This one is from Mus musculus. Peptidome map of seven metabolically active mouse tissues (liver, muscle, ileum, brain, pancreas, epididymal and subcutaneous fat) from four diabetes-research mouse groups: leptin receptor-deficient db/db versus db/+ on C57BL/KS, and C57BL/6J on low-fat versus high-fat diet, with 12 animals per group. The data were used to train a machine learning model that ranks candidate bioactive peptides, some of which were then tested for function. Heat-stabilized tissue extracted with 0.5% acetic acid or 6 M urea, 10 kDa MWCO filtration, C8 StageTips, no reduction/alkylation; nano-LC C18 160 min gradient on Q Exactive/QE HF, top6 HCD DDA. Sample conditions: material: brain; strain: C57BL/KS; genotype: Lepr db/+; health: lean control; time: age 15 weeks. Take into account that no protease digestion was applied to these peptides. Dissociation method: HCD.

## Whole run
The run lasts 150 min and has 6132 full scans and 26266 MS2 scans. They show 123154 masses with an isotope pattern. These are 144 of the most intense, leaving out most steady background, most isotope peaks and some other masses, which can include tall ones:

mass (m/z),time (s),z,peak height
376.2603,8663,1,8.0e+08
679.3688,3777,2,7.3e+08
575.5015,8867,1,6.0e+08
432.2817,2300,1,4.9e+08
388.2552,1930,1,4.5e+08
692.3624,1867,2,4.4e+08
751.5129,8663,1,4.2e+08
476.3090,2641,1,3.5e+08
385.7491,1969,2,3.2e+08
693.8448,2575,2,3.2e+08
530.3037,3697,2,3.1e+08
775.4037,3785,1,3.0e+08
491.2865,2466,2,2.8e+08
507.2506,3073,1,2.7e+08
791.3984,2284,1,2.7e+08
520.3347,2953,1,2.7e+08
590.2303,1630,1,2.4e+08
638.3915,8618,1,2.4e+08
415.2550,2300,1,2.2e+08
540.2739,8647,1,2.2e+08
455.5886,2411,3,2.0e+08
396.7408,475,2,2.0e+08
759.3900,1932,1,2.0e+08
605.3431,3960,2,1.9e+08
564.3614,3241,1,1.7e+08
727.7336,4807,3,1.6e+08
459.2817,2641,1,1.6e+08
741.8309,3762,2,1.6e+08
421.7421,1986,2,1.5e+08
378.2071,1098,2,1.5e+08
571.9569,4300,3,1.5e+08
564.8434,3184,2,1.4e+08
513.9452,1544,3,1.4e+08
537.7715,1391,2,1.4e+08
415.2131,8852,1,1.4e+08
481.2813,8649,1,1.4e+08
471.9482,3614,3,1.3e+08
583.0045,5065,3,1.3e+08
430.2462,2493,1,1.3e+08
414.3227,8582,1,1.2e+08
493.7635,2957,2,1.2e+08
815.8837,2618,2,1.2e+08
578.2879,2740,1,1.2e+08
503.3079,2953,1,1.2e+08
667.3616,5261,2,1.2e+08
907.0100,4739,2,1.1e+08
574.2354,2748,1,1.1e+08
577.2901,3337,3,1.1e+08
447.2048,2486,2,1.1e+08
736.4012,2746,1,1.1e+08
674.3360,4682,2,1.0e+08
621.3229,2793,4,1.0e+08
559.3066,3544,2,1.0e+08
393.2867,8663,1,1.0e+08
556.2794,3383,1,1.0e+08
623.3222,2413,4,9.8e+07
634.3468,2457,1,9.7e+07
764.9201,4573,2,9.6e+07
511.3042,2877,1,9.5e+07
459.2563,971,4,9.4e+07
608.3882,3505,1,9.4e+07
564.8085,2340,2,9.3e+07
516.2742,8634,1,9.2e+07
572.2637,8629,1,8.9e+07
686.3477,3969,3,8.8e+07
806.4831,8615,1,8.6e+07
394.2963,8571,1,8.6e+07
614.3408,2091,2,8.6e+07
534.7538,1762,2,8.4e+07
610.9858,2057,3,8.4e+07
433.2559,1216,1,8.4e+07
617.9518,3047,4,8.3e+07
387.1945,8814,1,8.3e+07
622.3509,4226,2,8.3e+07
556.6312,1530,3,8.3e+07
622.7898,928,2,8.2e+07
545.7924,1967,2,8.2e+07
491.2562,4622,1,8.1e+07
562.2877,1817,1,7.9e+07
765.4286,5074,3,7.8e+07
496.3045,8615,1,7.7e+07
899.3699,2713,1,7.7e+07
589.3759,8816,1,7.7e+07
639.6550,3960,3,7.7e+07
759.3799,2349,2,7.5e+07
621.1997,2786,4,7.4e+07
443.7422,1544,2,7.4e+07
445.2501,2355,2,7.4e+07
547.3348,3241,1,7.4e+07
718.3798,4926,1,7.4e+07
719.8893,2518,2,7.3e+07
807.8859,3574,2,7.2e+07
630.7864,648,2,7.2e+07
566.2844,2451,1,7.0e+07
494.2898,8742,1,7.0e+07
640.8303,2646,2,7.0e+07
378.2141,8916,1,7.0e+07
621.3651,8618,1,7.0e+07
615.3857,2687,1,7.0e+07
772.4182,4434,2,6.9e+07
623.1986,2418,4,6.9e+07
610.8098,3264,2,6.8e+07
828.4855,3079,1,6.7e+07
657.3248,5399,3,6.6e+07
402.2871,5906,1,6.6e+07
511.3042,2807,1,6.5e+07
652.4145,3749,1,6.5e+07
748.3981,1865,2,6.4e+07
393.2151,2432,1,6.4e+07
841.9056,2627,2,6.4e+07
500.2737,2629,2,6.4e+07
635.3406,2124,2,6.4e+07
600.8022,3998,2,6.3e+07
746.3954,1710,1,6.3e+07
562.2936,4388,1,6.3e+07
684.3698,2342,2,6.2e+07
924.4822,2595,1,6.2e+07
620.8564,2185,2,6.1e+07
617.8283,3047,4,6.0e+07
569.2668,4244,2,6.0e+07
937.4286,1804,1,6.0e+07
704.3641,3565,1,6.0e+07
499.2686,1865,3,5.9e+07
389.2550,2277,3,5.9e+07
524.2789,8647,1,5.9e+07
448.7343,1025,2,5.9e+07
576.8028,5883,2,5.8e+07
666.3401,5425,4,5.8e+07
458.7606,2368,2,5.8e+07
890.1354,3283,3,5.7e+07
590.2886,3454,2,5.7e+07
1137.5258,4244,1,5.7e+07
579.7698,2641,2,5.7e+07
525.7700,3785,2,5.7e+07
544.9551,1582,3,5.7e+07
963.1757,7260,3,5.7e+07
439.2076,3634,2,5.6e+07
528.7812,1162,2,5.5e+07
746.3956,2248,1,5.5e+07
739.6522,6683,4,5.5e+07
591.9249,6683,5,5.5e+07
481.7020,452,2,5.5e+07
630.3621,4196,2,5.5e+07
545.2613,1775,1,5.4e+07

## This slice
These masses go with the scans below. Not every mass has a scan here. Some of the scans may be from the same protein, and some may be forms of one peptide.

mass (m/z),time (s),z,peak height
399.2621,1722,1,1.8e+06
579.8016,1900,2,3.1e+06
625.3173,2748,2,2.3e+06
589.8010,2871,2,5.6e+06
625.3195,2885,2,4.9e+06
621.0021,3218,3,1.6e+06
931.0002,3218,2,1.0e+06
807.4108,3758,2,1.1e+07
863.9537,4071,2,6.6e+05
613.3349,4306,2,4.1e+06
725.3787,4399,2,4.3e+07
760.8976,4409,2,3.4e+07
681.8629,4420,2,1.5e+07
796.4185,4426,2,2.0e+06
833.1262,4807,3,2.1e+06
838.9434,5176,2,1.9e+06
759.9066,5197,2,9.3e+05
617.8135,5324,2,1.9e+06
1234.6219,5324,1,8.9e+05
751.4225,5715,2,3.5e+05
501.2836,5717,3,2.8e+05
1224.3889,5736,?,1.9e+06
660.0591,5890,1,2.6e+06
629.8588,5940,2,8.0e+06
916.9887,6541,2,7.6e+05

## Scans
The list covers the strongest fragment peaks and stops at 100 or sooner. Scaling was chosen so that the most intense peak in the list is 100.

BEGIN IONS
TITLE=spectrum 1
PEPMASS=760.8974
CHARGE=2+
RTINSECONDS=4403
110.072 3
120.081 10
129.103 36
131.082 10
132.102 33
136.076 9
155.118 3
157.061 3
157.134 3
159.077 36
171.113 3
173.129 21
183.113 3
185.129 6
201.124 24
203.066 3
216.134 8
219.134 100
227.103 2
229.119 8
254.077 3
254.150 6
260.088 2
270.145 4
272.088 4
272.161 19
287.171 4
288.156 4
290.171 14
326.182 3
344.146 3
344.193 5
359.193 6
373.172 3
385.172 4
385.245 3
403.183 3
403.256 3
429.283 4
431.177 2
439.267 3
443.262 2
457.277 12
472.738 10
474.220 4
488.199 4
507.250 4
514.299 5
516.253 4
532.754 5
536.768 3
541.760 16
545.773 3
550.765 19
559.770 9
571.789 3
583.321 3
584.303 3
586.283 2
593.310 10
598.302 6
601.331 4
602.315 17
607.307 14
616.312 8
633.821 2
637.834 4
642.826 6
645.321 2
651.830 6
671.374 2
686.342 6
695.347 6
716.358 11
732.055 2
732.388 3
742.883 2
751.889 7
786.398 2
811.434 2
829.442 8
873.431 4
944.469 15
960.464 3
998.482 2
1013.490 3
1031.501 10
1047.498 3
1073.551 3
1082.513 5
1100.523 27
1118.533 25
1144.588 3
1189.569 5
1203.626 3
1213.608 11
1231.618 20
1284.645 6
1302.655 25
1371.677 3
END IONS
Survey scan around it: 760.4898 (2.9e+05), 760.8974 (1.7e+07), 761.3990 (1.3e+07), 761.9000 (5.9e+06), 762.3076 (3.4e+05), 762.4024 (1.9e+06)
Peak labels:
132.102: y1 +L
219.134: y2 +S
290.171: y3 +A
403.256: y4 +L
159.077: b2 +AS
287.171: b3 +K
344.193: b4 +G
457.277: b5 +L
514.299: b6 +G
601.331: b7 +S
716.358: b8 +D
829.442: b9 +L
944.469: b10 +D
472.738: b10²⁺
1031.501: b11 +S
516.253: b11²⁺
1118.533: b12 +S
559.770: b12²⁺
1231.618: b13 +L
616.312: b13²⁺
1302.655: b14 +A
651.830: b14²⁺
695.347: b15²⁺ +S
201.124: y2-H2O
272.161: y3-H2O
385.245: y4-H2O
270.145: b3-NH3
326.182: b4-H2O
439.267: b5-H2O
583.321: b7-H2O
584.303: b7-NH3
811.434: b9-H2O
1013.490: b11-H2O
507.250: b11-H2O²⁺
1100.523: b12-H2O
550.765: b12-H2O²⁺
1213.608: b13-H2O
607.307: b13-H2O²⁺
1284.645: b14-H2O
642.826: b14-H2O²⁺
1371.677: b15-H2O
686.342: b15-H2O²⁺
131.082: a2
429.283: a5
1203.626: a13
751.889: precursor-H2O²⁺
157.134: LA-CO internal
171.113: GL internal
185.129: LA internal
203.066: SD internal
216.134: SK internal
229.119: DL internal
260.088: GSD internal
288.156: SSL internal
344.146: DLD internal
359.193: SSLA internal
373.172: LGSD internal
403.183: LDSS internal
431.177: SDLD internal
First choice: ASKGLGSDLDSSLASL
Certainty: 0.99

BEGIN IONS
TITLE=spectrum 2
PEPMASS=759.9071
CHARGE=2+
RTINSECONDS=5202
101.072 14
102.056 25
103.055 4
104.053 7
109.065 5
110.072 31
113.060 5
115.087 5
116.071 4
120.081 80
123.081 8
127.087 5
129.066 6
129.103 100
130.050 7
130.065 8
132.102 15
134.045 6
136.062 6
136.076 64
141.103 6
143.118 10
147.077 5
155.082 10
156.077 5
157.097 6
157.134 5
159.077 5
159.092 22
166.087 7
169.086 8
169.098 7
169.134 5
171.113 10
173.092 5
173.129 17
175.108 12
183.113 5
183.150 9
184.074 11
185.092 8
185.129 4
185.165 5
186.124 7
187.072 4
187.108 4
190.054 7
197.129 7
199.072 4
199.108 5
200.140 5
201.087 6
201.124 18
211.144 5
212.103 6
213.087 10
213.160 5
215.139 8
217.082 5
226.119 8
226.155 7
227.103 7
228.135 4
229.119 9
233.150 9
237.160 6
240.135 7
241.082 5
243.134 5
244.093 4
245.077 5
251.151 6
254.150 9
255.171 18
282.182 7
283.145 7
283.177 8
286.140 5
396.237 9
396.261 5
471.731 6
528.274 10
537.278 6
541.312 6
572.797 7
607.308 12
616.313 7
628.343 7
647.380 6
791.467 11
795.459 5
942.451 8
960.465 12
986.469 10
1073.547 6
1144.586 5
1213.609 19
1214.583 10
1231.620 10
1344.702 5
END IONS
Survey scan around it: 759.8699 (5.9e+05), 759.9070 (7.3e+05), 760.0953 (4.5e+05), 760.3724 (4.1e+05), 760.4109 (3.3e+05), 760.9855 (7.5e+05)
Peak labels:
175.108: y2 +VG
186.124: b2 +KG
960.465: b10
1073.547: b11 +L
537.278: b11²⁺
1144.586: b12 +A
572.797: b12²⁺
1231.620: b13 +S
616.313: b13²⁺
1344.702: b14 +L
157.097: y2-H2O
169.098: b2-NH3
282.182: b3-NH3
942.451: b10-H2O
471.731: b10-H2O²⁺
528.274: b11-H2O²⁺
1213.609: b13-H2O
1214.583: b13-NH3
607.308: b13-H2O²⁺
First choice: KGLGSDLDSSLASLVG
Certainty: 0.90

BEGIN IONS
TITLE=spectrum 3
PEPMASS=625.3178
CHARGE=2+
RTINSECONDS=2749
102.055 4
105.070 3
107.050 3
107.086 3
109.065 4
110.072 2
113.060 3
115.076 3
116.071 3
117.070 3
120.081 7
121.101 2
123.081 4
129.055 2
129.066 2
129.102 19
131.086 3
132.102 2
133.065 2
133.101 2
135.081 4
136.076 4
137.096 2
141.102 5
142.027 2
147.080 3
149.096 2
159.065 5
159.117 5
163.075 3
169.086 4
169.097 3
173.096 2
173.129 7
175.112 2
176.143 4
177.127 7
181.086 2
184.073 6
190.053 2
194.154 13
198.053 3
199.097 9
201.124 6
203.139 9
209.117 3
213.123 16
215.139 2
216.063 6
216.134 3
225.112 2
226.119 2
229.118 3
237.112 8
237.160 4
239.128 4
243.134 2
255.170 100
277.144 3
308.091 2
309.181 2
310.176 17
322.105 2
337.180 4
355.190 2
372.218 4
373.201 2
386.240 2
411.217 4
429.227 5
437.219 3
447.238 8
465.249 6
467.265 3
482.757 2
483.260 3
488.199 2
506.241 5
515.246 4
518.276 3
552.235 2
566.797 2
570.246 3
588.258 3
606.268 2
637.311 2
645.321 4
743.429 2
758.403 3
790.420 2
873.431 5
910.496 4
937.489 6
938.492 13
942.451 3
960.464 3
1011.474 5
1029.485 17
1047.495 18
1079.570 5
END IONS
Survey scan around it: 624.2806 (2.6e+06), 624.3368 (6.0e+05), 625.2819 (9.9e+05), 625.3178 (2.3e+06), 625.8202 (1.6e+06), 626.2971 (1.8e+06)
Peak labels:
203.139: y2 +LA
216.134: b2 +SK
386.240: b4 +GL
645.321: b7 +GSD
758.403: b8 +L
873.431: b9 +D
437.219: b9²⁺
960.464: b10 +S
1047.495: b11 +S
942.451: b10-H2O
1029.485: b11-H2O
515.246: b11-H2O²⁺
First choice: SKGLGSDLDSSLA
Certainty: 0.90

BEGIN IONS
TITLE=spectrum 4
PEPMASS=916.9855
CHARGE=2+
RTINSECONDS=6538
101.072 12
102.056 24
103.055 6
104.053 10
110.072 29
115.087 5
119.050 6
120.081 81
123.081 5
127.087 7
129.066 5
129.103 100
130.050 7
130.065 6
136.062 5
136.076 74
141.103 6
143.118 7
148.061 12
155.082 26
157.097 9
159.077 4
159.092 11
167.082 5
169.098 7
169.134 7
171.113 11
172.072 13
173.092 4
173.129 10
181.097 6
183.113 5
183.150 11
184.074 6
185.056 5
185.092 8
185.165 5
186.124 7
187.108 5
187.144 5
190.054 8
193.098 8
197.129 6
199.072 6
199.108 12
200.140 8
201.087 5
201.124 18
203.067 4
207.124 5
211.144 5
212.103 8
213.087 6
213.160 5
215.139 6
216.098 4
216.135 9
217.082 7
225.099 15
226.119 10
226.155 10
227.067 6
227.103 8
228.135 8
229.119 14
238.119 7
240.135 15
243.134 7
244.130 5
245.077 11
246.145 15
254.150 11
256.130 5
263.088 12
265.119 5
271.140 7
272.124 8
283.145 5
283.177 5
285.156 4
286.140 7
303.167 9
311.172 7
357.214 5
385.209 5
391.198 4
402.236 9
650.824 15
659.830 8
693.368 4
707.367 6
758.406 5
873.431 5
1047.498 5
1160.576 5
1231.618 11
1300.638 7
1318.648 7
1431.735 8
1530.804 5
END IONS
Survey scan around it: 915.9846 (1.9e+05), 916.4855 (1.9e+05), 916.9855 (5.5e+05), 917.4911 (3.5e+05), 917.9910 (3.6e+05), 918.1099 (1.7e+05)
Relative to scan 3, this peptide measures about 583.34 Da heavier. Recurring here: scan 3's b2, b8, b9 and b11.
Peak labels:
246.145: y2 +NL
303.167: y3 +G
402.236: y4 +V
216.135: b2 +SK
758.406: b8
873.431: b9 +D
1047.498: b11 +SS
1160.576: b12 +L
1231.618: b13 +A
1318.648: b14 +S
659.830: b14²⁺
1431.735: b15 +L
1530.804: b16 +V
228.135: y2-H2O
229.119: y2-NH3
285.156: y3-H2O
286.140: y3-NH3
385.209: y4-NH3
199.108: b2-NH3
256.130: b3-NH3
1300.638: b14-H2O
650.824: b14-H2O²⁺
707.367: b15-H2O²⁺
First choice: SKGLGSDLDSSLASLVGNL
Certainty: 0.98

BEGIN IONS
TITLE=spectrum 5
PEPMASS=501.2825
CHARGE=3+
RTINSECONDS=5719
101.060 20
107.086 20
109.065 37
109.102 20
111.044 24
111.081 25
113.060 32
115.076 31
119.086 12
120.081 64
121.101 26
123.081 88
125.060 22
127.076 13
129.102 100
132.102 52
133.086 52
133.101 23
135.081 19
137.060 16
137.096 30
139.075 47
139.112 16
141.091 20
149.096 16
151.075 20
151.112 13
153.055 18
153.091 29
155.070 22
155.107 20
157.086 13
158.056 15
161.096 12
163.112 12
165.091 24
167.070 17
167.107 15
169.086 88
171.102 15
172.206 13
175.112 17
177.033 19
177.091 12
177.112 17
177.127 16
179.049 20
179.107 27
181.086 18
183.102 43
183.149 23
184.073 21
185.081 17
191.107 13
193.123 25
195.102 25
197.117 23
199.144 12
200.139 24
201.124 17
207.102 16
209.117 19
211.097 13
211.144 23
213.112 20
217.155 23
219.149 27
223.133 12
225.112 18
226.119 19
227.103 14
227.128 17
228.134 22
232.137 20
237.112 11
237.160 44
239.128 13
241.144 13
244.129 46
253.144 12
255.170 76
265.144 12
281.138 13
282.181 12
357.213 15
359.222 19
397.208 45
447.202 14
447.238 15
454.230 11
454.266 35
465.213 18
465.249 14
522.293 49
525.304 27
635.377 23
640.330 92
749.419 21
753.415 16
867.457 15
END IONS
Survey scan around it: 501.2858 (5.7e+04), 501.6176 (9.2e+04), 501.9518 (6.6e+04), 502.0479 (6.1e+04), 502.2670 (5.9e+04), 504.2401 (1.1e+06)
Peak labels:
132.102: y1 +L
522.293: y4 +KDF
635.377: y5 +I
749.419: y6 +N
244.129: b2 +KD
454.266: b4 +PL
525.304: b5 +A
640.330: b6 +D
753.415: b7 +L
867.457: b8 +N
226.119: b2-H2O
227.103: b2-NH3
120.081: imm(F)
First choice: KDPLADLNIKDFL
Certainty: 0.99

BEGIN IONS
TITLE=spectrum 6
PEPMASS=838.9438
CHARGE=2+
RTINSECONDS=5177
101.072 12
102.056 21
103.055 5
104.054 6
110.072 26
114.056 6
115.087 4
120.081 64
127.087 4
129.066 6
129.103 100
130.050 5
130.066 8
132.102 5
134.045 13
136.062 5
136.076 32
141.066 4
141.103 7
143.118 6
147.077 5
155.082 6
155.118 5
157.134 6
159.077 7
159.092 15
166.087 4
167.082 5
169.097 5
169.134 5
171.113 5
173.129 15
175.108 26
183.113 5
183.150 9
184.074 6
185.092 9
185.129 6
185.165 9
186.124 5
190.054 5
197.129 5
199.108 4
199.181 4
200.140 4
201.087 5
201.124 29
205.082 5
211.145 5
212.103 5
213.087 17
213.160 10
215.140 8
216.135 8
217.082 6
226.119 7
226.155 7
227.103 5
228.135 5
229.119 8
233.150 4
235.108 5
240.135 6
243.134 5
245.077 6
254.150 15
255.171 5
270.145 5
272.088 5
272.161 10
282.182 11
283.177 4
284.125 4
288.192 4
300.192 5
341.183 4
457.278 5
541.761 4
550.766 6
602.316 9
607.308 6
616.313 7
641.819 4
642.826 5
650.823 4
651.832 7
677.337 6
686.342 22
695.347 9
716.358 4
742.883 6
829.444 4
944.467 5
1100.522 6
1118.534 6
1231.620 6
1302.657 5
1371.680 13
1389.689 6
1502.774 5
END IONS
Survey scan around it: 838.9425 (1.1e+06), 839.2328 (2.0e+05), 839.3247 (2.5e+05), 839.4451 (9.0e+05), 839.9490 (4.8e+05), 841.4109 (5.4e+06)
Compared with scan 1, this peptide measures about 156.09 Da heavier. Shared peaks include scan 1's b9, b10, b12, b13, b13²⁺, b14, b14²⁺ and b15²⁺. Shifted by that mass: that scan's y1 to 288.192 (y3 here).
Peak labels:
175.108: y2 +VG
288.192: y3 +L
159.077: b2 +AS
457.278: b5 +KGL
716.358: b8 +GSD
829.444: b9 +L
944.467: b10 +D
1118.534: b12 +SS
1231.620: b13 +L
616.313: b13²⁺
1302.657: b14 +A
651.832: b14²⁺
1389.689: b15 +S
695.347: b15²⁺
1502.774: b16 +L
141.066: b2-H2O
270.145: b3-NH3
1100.522: b12-H2O
550.766: b12-H2O²⁺
607.308: b13-H2O²⁺
642.826: b14-H2O²⁺
1371.680: b15-H2O
686.342: b15-H2O²⁺
742.883: b16-H2O²⁺
First choice: ASKGLGSDLDSSLASLVG
Certainty: 0.99

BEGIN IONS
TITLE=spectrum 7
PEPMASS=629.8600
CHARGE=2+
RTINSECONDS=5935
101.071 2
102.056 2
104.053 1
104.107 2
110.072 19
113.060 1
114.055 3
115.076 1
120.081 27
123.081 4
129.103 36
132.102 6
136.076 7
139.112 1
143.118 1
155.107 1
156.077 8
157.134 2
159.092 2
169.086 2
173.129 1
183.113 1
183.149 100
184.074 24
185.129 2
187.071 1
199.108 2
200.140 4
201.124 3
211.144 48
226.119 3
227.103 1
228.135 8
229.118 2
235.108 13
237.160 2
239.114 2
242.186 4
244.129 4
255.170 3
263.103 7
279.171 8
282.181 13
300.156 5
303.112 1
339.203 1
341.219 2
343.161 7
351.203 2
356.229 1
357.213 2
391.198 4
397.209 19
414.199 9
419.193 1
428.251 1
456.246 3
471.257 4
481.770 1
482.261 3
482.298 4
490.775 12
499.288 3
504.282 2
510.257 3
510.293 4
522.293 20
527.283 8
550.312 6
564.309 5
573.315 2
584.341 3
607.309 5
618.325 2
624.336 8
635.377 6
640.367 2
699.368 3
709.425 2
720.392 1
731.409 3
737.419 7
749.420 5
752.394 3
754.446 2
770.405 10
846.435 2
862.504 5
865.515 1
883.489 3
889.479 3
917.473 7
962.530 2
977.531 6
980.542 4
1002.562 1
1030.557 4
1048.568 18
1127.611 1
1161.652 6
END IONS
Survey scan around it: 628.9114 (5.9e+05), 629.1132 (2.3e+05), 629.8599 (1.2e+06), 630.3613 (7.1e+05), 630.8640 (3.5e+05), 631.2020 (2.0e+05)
Against scan 5, the neutral mass is about 243.12 Da lighter. Recurring here: that scan's y1, y4, y5 and y6. Moved by the same mass: scan 5's b4 to 211.144 (b2 here), b5 to 282.181 (b3 here), b6 to 397.209 (b4 here), b7 to 510.293 (b5 here), b8 to 624.336 (b6 here).
Peak labels:
132.102: y1 +L
279.171: y2 +F
522.293: y4 +KD
635.377: y5 +I
749.420: y6 +N
862.504: y7 +L
977.531: y8 +D
1048.568: y9 +A
1161.652: y10 +L
211.144: b2 +PL
282.181: b3 +A
397.209: b4 +D
510.293: b5 +L
624.336: b6 +N
737.419: b7 +I
865.515: b8 +K
980.542: b9 +D
490.775: b9²⁺
1127.611: b10 +F
564.309: b10²⁺
504.282: y4-H2O
731.409: y6-H2O
1030.557: y9-H2O
607.309: b6-NH3
720.392: b7-NH3
962.530: b9-H2O
481.770: b9-H2O²⁺
482.261: b9-NH3²⁺
183.149: a2
482.298: a5
709.425: a7
157.134: LA-CO internal
185.129: LA internal
187.071: AD internal
200.140: LN-CO internal
201.124: DL-CO internal
228.135: LN internal
229.118: DL internal
235.108: DF-CO internal
242.186: IK internal
244.129: KD internal
263.103: DF internal
300.156: LAD internal
341.219: LNI internal
343.161: DLN internal
356.229: NIK internal
357.213: IKD internal
391.198: KDF internal
414.199: ADLN internal
456.246: DLNI internal
471.257: NIKD internal
120.081: imm(F)
First choice: PLADLNIKDFL
Certainty: 0.99

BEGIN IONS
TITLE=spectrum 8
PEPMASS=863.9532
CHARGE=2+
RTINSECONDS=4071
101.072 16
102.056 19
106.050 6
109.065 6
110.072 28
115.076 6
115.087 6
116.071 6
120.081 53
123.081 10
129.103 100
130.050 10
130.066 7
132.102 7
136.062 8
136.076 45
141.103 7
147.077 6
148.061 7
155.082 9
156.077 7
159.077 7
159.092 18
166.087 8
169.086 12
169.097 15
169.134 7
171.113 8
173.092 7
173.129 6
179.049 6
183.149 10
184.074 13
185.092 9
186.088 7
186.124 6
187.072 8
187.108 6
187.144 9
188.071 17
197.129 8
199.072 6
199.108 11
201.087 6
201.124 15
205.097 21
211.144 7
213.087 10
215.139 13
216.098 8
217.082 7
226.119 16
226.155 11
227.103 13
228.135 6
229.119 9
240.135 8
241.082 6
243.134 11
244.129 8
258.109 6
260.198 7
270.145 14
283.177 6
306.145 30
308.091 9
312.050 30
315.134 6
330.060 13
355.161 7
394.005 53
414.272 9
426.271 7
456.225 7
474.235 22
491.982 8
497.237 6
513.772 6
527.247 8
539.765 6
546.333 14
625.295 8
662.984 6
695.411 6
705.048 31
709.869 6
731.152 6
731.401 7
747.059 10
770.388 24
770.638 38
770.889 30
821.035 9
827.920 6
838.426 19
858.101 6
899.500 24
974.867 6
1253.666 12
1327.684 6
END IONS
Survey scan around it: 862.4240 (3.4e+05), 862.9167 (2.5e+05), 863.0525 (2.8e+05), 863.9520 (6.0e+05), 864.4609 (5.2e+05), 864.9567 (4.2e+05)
Peak labels:
205.097: y1 +W
306.145: y2 +T
474.235: y4 +PA
899.500: y8
1327.684: y11 +NWQ
215.139: b2 +LT
1253.666: b12
456.225: y4-H2O
197.129: b2-H2O
497.237: b6-NH3
187.144: a2
101.072: imm(Q)
159.092: imm(W)
First choice: LTGGANWQPKVTPATW
Certainty: 0.90

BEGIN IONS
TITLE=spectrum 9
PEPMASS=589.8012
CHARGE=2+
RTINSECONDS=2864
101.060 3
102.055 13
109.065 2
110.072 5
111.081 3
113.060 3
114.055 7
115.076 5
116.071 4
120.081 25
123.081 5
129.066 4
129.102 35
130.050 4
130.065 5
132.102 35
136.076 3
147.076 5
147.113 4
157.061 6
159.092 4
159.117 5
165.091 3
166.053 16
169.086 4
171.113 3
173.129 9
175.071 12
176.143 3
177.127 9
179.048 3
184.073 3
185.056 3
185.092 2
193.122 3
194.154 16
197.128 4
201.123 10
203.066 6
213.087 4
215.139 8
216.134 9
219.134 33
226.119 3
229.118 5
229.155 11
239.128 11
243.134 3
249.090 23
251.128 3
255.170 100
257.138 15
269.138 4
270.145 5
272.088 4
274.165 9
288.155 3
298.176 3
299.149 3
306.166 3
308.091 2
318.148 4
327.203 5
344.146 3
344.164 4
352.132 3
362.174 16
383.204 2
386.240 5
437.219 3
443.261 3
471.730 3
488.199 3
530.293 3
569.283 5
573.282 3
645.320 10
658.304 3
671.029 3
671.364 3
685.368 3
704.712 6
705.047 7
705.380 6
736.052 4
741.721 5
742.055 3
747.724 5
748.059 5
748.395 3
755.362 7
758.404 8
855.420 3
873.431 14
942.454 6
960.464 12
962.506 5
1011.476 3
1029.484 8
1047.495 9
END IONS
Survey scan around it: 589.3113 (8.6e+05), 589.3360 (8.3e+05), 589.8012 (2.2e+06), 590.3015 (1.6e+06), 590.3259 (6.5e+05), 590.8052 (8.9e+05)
Compared with scan 3, this peptide measures about 71.03 Da lighter. Recurring here: that scan's b2, b4, b7, b8, b9, b9²⁺, b10 and b11. Shifted by that mass: that scan's y2 to 132.102 (y1 here).
Peak labels:
132.102: y1 +L
219.134: y2 +S
306.166: y3 +S
216.134: b2 +SK
386.240: b4 +GL
443.261: b5 +G
530.293: b6 +S
645.320: b7 +D
758.404: b8 +L
873.431: b9 +D
437.219: b9²⁺
960.464: b10 +S
1047.495: b11 +S
201.123: y2-H2O
288.155: y3-H2O
257.138: b6-NH3²⁺
855.420: b9-H2O
942.454: b10-H2O
471.730: b10-H2O²⁺
1029.484: b11-H2O
344.146: DLD internal
First choice: SKGLGSDLDSSL
Certainty: 0.99

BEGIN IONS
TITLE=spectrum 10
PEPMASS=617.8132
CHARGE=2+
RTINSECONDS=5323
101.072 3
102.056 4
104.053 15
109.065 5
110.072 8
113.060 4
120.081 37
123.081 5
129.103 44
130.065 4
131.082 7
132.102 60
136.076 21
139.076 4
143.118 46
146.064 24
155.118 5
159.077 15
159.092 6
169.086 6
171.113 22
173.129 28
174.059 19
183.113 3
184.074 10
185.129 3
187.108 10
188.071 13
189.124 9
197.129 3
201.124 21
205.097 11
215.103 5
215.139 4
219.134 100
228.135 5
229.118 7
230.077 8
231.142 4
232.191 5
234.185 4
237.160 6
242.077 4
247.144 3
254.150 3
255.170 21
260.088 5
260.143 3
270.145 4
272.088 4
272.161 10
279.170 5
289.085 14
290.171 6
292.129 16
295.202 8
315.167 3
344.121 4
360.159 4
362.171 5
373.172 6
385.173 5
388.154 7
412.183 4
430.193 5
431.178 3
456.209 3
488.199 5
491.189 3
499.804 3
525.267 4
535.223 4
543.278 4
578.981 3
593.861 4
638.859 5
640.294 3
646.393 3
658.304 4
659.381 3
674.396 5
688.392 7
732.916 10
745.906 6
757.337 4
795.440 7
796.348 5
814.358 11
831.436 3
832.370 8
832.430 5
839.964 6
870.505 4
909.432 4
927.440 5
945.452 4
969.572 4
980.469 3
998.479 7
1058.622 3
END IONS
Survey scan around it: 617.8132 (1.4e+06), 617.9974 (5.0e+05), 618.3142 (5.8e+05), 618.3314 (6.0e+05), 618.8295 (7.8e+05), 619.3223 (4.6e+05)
Compared with scan 1, the neutral mass is about 286.17 Da lighter. The peaks in common include that scan's y1, y2 and y3. Moved by the same mass: that scan's b5 to 171.113 (b2 here), b6 to 228.135 (b3 here), b7 to 315.167 (b4 here), b8 to 430.193 (b5 here), b9 to 543.278 (b6 here).
Peak labels:
132.102: y1 +L
219.134: y2 +S
290.171: y3 +A
171.113: b2 +GL
228.135: b3 +G
315.167: b4 +S
430.193: b5 +D
543.278: b6 +L
658.304: b7 +D
832.370: b9 +SS
945.452: b10 +L
201.124: y2-H2O
272.161: y3-H2O
412.183: b5-H2O
525.267: b6-H2O
640.294: b7-H2O
814.358: b9-H2O
927.440: b10-H2O
998.479: b11-H2O
143.118: a2
242.077: GSD-H2O internal
260.088: GSD internal
373.172: LGSD internal
431.178: SDLD internal
First choice: GLGSDLDSSLASL
Certainty: 0.99

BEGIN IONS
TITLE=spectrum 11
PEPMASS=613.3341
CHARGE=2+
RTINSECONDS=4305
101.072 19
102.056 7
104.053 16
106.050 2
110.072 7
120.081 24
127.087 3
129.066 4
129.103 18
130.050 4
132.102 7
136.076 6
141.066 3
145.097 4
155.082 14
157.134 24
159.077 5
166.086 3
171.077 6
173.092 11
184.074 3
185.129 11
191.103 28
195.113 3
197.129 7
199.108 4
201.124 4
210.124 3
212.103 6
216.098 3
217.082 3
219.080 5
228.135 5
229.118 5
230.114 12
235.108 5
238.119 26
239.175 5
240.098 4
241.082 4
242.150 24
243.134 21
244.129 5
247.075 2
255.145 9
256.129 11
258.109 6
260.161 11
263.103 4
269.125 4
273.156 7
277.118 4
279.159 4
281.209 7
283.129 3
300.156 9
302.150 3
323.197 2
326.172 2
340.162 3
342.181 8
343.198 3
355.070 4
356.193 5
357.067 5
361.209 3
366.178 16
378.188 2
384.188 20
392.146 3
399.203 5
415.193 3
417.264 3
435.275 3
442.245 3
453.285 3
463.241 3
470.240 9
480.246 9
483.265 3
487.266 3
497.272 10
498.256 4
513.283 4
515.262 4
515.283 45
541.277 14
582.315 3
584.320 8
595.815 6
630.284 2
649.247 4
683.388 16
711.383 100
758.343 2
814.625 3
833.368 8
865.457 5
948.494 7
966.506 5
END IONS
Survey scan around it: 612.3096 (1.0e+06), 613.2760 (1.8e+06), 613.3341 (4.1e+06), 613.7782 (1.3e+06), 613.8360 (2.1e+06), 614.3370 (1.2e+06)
Peak labels:
132.102: y1 +L
260.161: y2 +Q
361.209: y3 +T
515.283: y5 +PG
195.113: b2 +PP
342.181: b3 +F
399.203: b4 +G
470.240: b5 +A
541.277: b6 +A
711.383: b8 +AV
865.457: b10 +PG
966.506: b11 +T
242.150: y2-H2O
243.134: y2-NH3
343.198: y3-H2O
497.272: y5-H2O
498.256: y5-NH3
948.494: b11-H2O
442.245: a5
513.283: a6
683.388: a8
238.119: PGT-H2O internal
256.129: PGT internal
302.150: PFG internal
384.188: PGTQ internal
515.262: PFGAAA internal
101.072: imm(Q)
120.081: imm(F)
First choice: PPFGAAAVPGTQL
Certainty: 0.99

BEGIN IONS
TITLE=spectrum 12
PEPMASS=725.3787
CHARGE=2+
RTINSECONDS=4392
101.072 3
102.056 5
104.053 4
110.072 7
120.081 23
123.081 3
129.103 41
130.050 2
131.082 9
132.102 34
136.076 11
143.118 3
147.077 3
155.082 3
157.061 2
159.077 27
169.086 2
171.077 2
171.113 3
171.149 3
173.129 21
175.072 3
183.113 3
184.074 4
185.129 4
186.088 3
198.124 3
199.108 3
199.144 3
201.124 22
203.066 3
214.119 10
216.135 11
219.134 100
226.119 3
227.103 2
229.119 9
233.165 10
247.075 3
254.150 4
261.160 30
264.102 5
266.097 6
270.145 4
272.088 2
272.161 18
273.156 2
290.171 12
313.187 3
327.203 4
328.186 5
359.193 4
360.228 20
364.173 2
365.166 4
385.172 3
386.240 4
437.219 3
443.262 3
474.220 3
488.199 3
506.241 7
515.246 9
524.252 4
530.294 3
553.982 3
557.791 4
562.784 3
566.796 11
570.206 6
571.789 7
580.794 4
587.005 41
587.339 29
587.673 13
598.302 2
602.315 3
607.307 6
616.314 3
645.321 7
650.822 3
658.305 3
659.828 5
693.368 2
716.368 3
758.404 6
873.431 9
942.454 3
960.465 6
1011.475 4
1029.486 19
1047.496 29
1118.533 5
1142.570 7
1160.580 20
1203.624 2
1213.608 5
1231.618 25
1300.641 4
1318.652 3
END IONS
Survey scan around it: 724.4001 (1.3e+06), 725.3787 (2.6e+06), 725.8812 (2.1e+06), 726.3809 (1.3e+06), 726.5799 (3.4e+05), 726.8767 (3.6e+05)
Relative to scan 1, the neutral mass is about 71.04 Da lighter. Recurring here: that scan's y1, y2 and y3. Moved by the same mass: that scan's b3 to 216.135 (b2 here), b4 to 273.156 (b3 here), b5 to 386.240 (b4 here), b6 to 443.262 (b5 here), b7 to 530.294 (b6 here).
Peak labels:
132.102: y1 +L
219.134: y2 +S
290.171: y3 +A
216.135: b2 +SK
273.156: b3 +G
386.240: b4 +L
443.262: b5 +G
530.294: b6 +S
645.321: b7 +D
758.404: b8 +L
873.431: b9 +D
437.219: b9²⁺
960.465: b10 +S
1047.496: b11 +S
524.252: b11²⁺
1160.580: b12 +L
580.794: b12²⁺
1231.618: b13 +A
616.314: b13²⁺
1318.652: b14 +S
659.828: b14²⁺
201.124: y2-H2O
272.161: y3-H2O
198.124: b2-H2O
199.108: b2-NH3
942.454: b10-H2O
1029.486: b11-H2O
515.246: b11-H2O²⁺
1142.570: b12-H2O
571.789: b12-H2O²⁺
1213.608: b13-H2O
607.307: b13-H2O²⁺
1300.641: b14-H2O
650.822: b14-H2O²⁺
1203.624: a13
716.368: precursor-H2O²⁺
131.082: AS-CO internal
143.118: GL-CO internal
147.077: SS-CO internal
157.061: SS-H2O internal
159.077: AS internal
171.113: GL internal
175.072: SS internal
185.129: LA internal
203.066: SD internal
229.119: DL internal
359.193: SSLA internal
First choice: SKGLGSDLDSSLASL
Certainty: 0.99

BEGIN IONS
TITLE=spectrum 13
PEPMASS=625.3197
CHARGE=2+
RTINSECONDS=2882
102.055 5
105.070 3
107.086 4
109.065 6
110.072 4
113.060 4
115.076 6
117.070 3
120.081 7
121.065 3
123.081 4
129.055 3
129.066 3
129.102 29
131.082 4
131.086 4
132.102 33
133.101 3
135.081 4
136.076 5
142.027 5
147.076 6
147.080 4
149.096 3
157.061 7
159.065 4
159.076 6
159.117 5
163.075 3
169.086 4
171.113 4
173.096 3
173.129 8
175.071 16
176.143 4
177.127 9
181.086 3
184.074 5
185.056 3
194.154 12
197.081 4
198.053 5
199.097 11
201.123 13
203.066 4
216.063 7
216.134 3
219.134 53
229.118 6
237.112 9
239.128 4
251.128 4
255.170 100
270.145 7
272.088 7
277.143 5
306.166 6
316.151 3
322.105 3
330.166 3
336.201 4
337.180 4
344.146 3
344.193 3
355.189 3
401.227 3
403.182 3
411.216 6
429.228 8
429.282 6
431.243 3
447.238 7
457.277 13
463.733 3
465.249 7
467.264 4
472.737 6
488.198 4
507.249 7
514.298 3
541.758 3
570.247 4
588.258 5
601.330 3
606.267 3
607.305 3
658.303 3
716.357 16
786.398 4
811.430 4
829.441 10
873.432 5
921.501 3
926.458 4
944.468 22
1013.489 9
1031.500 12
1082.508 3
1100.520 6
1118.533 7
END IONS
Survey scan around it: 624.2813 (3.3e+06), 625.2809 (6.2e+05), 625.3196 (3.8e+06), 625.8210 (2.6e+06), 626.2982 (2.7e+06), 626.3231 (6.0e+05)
Against scan 9, the neutral mass is about 71.04 Da heavier. Shared peaks include scan 9's y1, y2 and y3. Shifted by that mass: scan 9's b4 to 457.277 (b5 here), b5 to 514.298 (b6 here), b6 to 601.330 (b7 here), b7 to 716.357 (b8 here), b8 to 829.441 (b9 here).
Peak labels:
132.102: y1 +L
219.134: y2 +S
306.166: y3 +S
159.076: b2 +AS
344.193: b4 +KG
457.277: b5 +L
514.298: b6 +G
601.330: b7 +S
716.357: b8 +D
829.441: b9 +L
944.468: b10 +D
472.737: b10²⁺
1031.500: b11 +S
1118.533: b12 +S
201.123: y2-H2O
403.182: y4-H2O
270.145: b3-NH3
811.430: b9-H2O
926.458: b10-H2O
463.733: b10-H2O²⁺
1013.489: b11-H2O
507.249: b11-H2O²⁺
1100.520: b12-H2O
131.082: a2
429.282: a5
316.151: SDL internal
344.146: DLD internal
First choice: ASKGLGSDLDSSL
Certainty: 0.99

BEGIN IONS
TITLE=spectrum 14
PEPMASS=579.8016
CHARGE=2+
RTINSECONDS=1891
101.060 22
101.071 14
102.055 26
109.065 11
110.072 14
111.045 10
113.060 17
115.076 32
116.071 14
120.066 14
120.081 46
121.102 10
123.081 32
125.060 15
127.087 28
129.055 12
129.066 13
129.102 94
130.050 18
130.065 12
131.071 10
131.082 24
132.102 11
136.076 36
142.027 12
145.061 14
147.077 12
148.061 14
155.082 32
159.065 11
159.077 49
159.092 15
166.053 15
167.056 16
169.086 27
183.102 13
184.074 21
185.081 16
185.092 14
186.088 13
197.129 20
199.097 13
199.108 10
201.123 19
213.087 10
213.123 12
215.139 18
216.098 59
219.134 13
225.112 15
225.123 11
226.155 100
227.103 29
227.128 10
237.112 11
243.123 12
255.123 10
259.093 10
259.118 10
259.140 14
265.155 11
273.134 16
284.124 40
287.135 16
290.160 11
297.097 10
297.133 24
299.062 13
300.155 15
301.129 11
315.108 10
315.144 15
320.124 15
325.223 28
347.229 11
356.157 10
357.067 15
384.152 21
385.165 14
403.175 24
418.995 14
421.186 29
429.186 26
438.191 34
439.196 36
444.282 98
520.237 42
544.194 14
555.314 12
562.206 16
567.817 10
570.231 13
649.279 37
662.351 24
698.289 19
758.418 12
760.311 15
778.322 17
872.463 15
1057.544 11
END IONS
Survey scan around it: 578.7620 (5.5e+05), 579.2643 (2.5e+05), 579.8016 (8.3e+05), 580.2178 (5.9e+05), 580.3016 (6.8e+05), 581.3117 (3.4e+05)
Peak labels:
120.066: y1 +T
219.134: y2 +V
347.229: y3 +K
444.282: y4 +P
758.418: y6 +WQ
872.463: y7 +N
1057.544: y10 +GGA
159.077: b2 +TG
216.098: b3 +G
287.135: b4 +A
102.055: y1-H2O
201.123: y2-H2O
555.314: y5-NH3
384.152: b5-NH3
570.231: b6-NH3
698.289: b7-NH3
131.082: a2
259.140: a4
186.088: GGA internal
325.223: PKV internal
429.186: NWQ internal
101.071: imm(Q)
159.092: imm(W)
First choice: TGGANWQPKVT
Certainty: 0.99

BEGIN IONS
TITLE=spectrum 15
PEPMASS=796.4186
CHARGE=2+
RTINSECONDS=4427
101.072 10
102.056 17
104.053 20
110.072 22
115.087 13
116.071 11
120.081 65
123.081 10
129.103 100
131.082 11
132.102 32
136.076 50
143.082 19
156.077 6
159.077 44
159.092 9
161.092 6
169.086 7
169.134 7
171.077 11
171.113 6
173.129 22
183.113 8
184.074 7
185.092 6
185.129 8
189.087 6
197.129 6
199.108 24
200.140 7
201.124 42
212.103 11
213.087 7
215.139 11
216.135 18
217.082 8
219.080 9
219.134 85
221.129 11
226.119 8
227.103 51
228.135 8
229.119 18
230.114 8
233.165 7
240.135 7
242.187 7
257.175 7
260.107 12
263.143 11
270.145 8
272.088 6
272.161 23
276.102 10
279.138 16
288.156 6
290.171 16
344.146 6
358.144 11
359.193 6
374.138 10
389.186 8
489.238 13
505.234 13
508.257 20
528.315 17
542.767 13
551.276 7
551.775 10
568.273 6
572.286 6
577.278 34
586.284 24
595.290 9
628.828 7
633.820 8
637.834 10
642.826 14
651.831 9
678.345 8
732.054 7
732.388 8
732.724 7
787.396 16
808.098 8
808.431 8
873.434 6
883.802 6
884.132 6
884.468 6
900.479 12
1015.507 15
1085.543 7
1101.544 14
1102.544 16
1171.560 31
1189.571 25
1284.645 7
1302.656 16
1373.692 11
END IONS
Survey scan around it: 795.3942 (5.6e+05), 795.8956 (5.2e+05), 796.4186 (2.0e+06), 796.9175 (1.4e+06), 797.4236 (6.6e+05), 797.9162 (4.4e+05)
Relative to scan 1, this peptide measures about 71.04 Da heavier. Shared peaks include scan 1's y1, y2 and y3. Shifted by that mass: scan 1's b2 to 230.114 (b3 here), b5 to 528.315 (b6 here), b8 to 787.396 (b9 here), b9 to 900.479 (b10 here), b10 to 1015.507 (b11 here).
Peak labels:
132.102: y1 +L
219.134: y2 +S
290.171: y3 +A
143.082: b2 +AA
230.114: b3 +S
528.315: b6 +KGL
787.396: b9 +GSD
900.479: b10 +L
1015.507: b11 +D
508.257: b11²⁺
1102.544: b12 +S
551.775: b12²⁺
1189.571: b13 +S
595.290: b13²⁺
1302.656: b14 +L
651.831: b14²⁺
1373.692: b15 +A
201.124: y2-H2O
272.161: y3-H2O
212.103: b3-H2O
542.767: b12-H2O²⁺
1171.560: b13-H2O
586.284: b13-H2O²⁺
1284.645: b14-H2O
642.826: b14-H2O²⁺
678.345: b15-H2O²⁺
115.087: a2
228.135: GLG internal
270.145: SSL-H2O internal
288.156: SSL internal
344.146: DLD internal
359.193: SSLA internal
First choice: AASKGLGSDLDSSLASL
Certainty: 0.99

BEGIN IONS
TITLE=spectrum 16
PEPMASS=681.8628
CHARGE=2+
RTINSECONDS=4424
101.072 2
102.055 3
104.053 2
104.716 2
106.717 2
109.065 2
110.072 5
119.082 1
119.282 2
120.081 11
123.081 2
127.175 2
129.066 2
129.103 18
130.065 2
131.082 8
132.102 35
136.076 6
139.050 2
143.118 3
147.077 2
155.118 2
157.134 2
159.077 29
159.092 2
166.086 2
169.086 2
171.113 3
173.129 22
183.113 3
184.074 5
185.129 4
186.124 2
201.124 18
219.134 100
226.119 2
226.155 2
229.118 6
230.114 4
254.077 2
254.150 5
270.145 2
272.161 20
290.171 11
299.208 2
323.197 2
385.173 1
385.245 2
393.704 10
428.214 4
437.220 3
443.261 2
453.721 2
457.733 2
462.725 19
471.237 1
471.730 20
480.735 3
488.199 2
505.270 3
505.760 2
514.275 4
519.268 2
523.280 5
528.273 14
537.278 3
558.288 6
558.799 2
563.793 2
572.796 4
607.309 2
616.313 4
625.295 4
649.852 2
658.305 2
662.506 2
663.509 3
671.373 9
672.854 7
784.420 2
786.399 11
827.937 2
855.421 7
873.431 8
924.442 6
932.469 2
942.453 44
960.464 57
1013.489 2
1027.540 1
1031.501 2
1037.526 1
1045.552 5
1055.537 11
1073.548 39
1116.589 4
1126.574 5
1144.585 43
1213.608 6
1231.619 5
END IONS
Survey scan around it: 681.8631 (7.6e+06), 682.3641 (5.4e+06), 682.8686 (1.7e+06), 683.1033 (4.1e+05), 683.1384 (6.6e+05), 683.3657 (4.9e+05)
Against scan 12, this peptide measures about 87.03 Da lighter. Recurring here: that scan's y1, y2 and y3. Shifted by that mass: that scan's b3 to 186.124 (b2 here), b4 to 299.208 (b3 here), b6 to 443.261 (b5 here), b7 to 558.288 (b6 here), b8 to 671.373 (b7 here).
Peak labels:
132.102: y1 +L
219.134: y2 +S
290.171: y3 +A
186.124: b2 +KG
299.208: b3 +L
443.261: b5 +GS
558.288: b6 +D
671.373: b7 +L
786.399: b8 +D
393.704: b8²⁺
873.431: b9 +S
437.220: b9²⁺
960.464: b10 +S
480.735: b10²⁺
1073.548: b11 +L
537.278: b11²⁺
1144.585: b12 +A
572.796: b12²⁺
1231.619: b13 +S
616.313: b13²⁺
201.124: y2-H2O
272.161: y3-H2O
385.245: y4-H2O
855.421: b9-H2O
428.214: b9-H2O²⁺
942.453: b10-H2O
471.730: b10-H2O²⁺
1055.537: b11-H2O
528.273: b11-H2O²⁺
1126.574: b12-H2O
563.793: b12-H2O²⁺
1213.608: b13-H2O
607.309: b13-H2O²⁺
932.469: a10
1045.552: a11
1116.589: a12
672.854: precursor-H2O²⁺
131.082: AS-CO internal
143.118: GL-CO internal
157.134: LA-CO internal
159.077: AS internal
171.113: GL internal
185.129: LA internal
229.118: DL internal
First choice: KGLGSDLDSSLASL
Certainty: 0.99

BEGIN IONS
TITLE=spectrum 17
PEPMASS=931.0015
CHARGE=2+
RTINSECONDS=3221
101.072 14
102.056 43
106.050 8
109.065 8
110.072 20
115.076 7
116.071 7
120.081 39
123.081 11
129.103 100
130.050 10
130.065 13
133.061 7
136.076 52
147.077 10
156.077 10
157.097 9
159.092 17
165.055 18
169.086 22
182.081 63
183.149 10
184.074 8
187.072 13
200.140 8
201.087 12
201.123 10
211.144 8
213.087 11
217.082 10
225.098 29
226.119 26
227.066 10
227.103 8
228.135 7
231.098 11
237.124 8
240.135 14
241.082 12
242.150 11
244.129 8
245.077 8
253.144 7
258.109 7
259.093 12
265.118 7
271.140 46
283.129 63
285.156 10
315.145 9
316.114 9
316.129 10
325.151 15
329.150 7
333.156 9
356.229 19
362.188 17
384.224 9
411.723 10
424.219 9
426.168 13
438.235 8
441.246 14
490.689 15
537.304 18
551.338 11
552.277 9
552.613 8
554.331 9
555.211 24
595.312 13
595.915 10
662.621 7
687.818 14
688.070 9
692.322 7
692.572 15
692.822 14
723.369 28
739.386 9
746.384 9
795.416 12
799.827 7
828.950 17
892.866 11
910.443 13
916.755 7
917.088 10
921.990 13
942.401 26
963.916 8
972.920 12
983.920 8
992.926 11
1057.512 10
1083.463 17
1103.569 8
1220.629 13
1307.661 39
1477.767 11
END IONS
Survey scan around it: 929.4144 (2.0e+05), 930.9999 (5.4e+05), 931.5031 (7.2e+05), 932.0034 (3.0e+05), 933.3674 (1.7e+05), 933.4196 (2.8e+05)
Peak labels:
333.156: y2 +QW
746.384: y6
1220.629: y11
1307.661: y12 +S
1477.767: y14 +GI
739.386: y14²⁺
157.097: b2 +VG
271.140: b3 +N
384.224: b4 +L
441.246: b5 +G
554.331: b6 +I
828.950: b17²⁺
315.145: y2-H2O
316.129: y2-NH3
424.219: b5-NH3
537.304: b6-NH3
129.103: a2
356.229: a4
921.990: precursor-H2O²⁺
285.156: GNL internal
101.072: imm(Q)
159.092: imm(W)
First choice: VGNLGISGTTSKKGDLQW
Certainty: 0.99

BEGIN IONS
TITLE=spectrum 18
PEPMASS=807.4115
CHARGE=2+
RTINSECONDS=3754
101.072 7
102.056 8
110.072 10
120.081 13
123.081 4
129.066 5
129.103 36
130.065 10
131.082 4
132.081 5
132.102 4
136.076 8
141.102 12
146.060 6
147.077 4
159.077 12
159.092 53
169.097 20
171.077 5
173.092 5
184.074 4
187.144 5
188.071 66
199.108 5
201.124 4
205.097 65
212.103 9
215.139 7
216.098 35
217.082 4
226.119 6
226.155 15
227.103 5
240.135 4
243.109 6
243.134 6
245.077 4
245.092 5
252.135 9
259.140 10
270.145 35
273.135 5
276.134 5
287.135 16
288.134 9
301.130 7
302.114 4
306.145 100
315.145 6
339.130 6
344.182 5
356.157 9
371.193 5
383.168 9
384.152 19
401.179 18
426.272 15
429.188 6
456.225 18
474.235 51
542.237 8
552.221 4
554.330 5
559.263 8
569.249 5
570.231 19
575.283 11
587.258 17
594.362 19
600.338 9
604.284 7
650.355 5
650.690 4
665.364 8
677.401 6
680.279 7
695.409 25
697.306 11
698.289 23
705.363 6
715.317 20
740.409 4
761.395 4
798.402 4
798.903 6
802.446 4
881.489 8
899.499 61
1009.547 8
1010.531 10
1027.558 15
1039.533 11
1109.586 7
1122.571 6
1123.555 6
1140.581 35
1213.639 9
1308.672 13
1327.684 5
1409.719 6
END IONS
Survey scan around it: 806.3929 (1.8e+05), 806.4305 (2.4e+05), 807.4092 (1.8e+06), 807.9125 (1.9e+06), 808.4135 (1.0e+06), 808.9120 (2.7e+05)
Against scan 8, the neutral mass is about 113.08 Da lighter. Shared peaks include that scan's y1, y2, y4, y8 and y11. Moved by the same mass: that scan's b12 to 1140.581 (b11 here).
Peak labels:
205.097: y1 +W
306.145: y2 +T
474.235: y4 +PA
575.283: y5 +T
802.446: y7 +KV
899.499: y8 +P
1027.558: y9 +Q
1213.639: y10 +W
1327.684: y11 +N
159.077: b2 +TG
216.098: b3 +G
287.135: b4 +A
401.179: b5 +N
587.258: b6 +W
715.317: b7 +Q
1039.533: b10 +PKV
1140.581: b11 +T
1308.672: b13 +PA
1409.719: b14 +T
705.363: b14²⁺
288.134: y2-H2O
456.225: y4-H2O
881.489: y8-H2O
1009.547: y9-H2O
1010.531: y9-NH3
383.168: b5-H2O
384.152: b5-NH3
569.249: b6-H2O
570.231: b6-NH3
697.306: b7-H2O
698.289: b7-NH3
1122.571: b11-H2O
1123.555: b11-NH3
131.082: a2
259.140: a4
559.263: a6
798.402: precursor-H2O²⁺
798.903: precursor-NH3²⁺
129.066: GA internal
141.102: PA-CO internal
169.097: PA internal
173.092: AT internal
199.108: TP internal
201.124: VT internal
226.119: QP internal
226.155: PK internal
243.109: GAN internal
252.135: TPA-H2O internal
270.145: TPA internal
273.135: NW-CO internal
301.130: NW internal
315.145: WQ internal
371.193: TPAT internal
426.272: PKVT internal
429.188: NWQ internal
594.362: PKVTPA internal
101.072: imm(Q)
159.092: imm(W)
First choice: TGGANWQPKVTPATW
Certainty: 0.99

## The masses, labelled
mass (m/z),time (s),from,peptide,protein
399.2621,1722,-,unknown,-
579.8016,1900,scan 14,TGGANWQPKVT,Snap91
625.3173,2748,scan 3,SKGLGSDLDSSLA,Snap91
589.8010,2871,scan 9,SKGLGSDLDSSL,Snap91
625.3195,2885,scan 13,ASKGLGSDLDSSL,Snap91
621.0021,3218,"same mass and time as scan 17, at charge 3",VGNLGISGTTSKKGDLQW,Snap91
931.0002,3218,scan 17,VGNLGISGTTSKKGDLQW,Snap91
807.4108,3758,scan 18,TGGANWQPKVTPATW,Snap91
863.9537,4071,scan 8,LTGGANWQPKVTPATW,Snap91
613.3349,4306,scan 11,PPFGAAAVPGTQL,Snap91
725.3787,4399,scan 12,SKGLGSDLDSSLASL,Snap91
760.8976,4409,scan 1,ASKGLGSDLDSSLASL,Snap91
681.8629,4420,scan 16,KGLGSDLDSSLASL,Snap91
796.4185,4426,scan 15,AASKGLGSDLDSSLASL,Snap91
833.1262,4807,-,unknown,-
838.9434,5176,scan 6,ASKGLGSDLDSSLASLVG,Snap91
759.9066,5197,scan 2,KGLGSDLDSSLASLVG,Snap91
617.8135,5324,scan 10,GLGSDLDSSLASL,Snap91
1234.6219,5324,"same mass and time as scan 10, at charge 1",GLGSDLDSSLASL,Snap91
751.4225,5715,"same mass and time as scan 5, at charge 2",KDPLADLNIKDFL,Snap91
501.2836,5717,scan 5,KDPLADLNIKDFL,Snap91
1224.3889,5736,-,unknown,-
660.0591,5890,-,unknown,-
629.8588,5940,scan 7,PLADLNIKDFL,Snap91
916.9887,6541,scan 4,SKGLGSDLDSSLASLVGNL,Snap91

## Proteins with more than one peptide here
- Scans 1, 2, 3, 4, 5, 6, 7, 8, 9, 10, 11, 12, 13, 14, 15, 16, 17 and 18: 18 peptides of Clathrin coat assembly protein AP180 (Snap91, Q61548). These scans cover residues 746-780, 787-802, 860-872 and 889-901 of its 901 residues.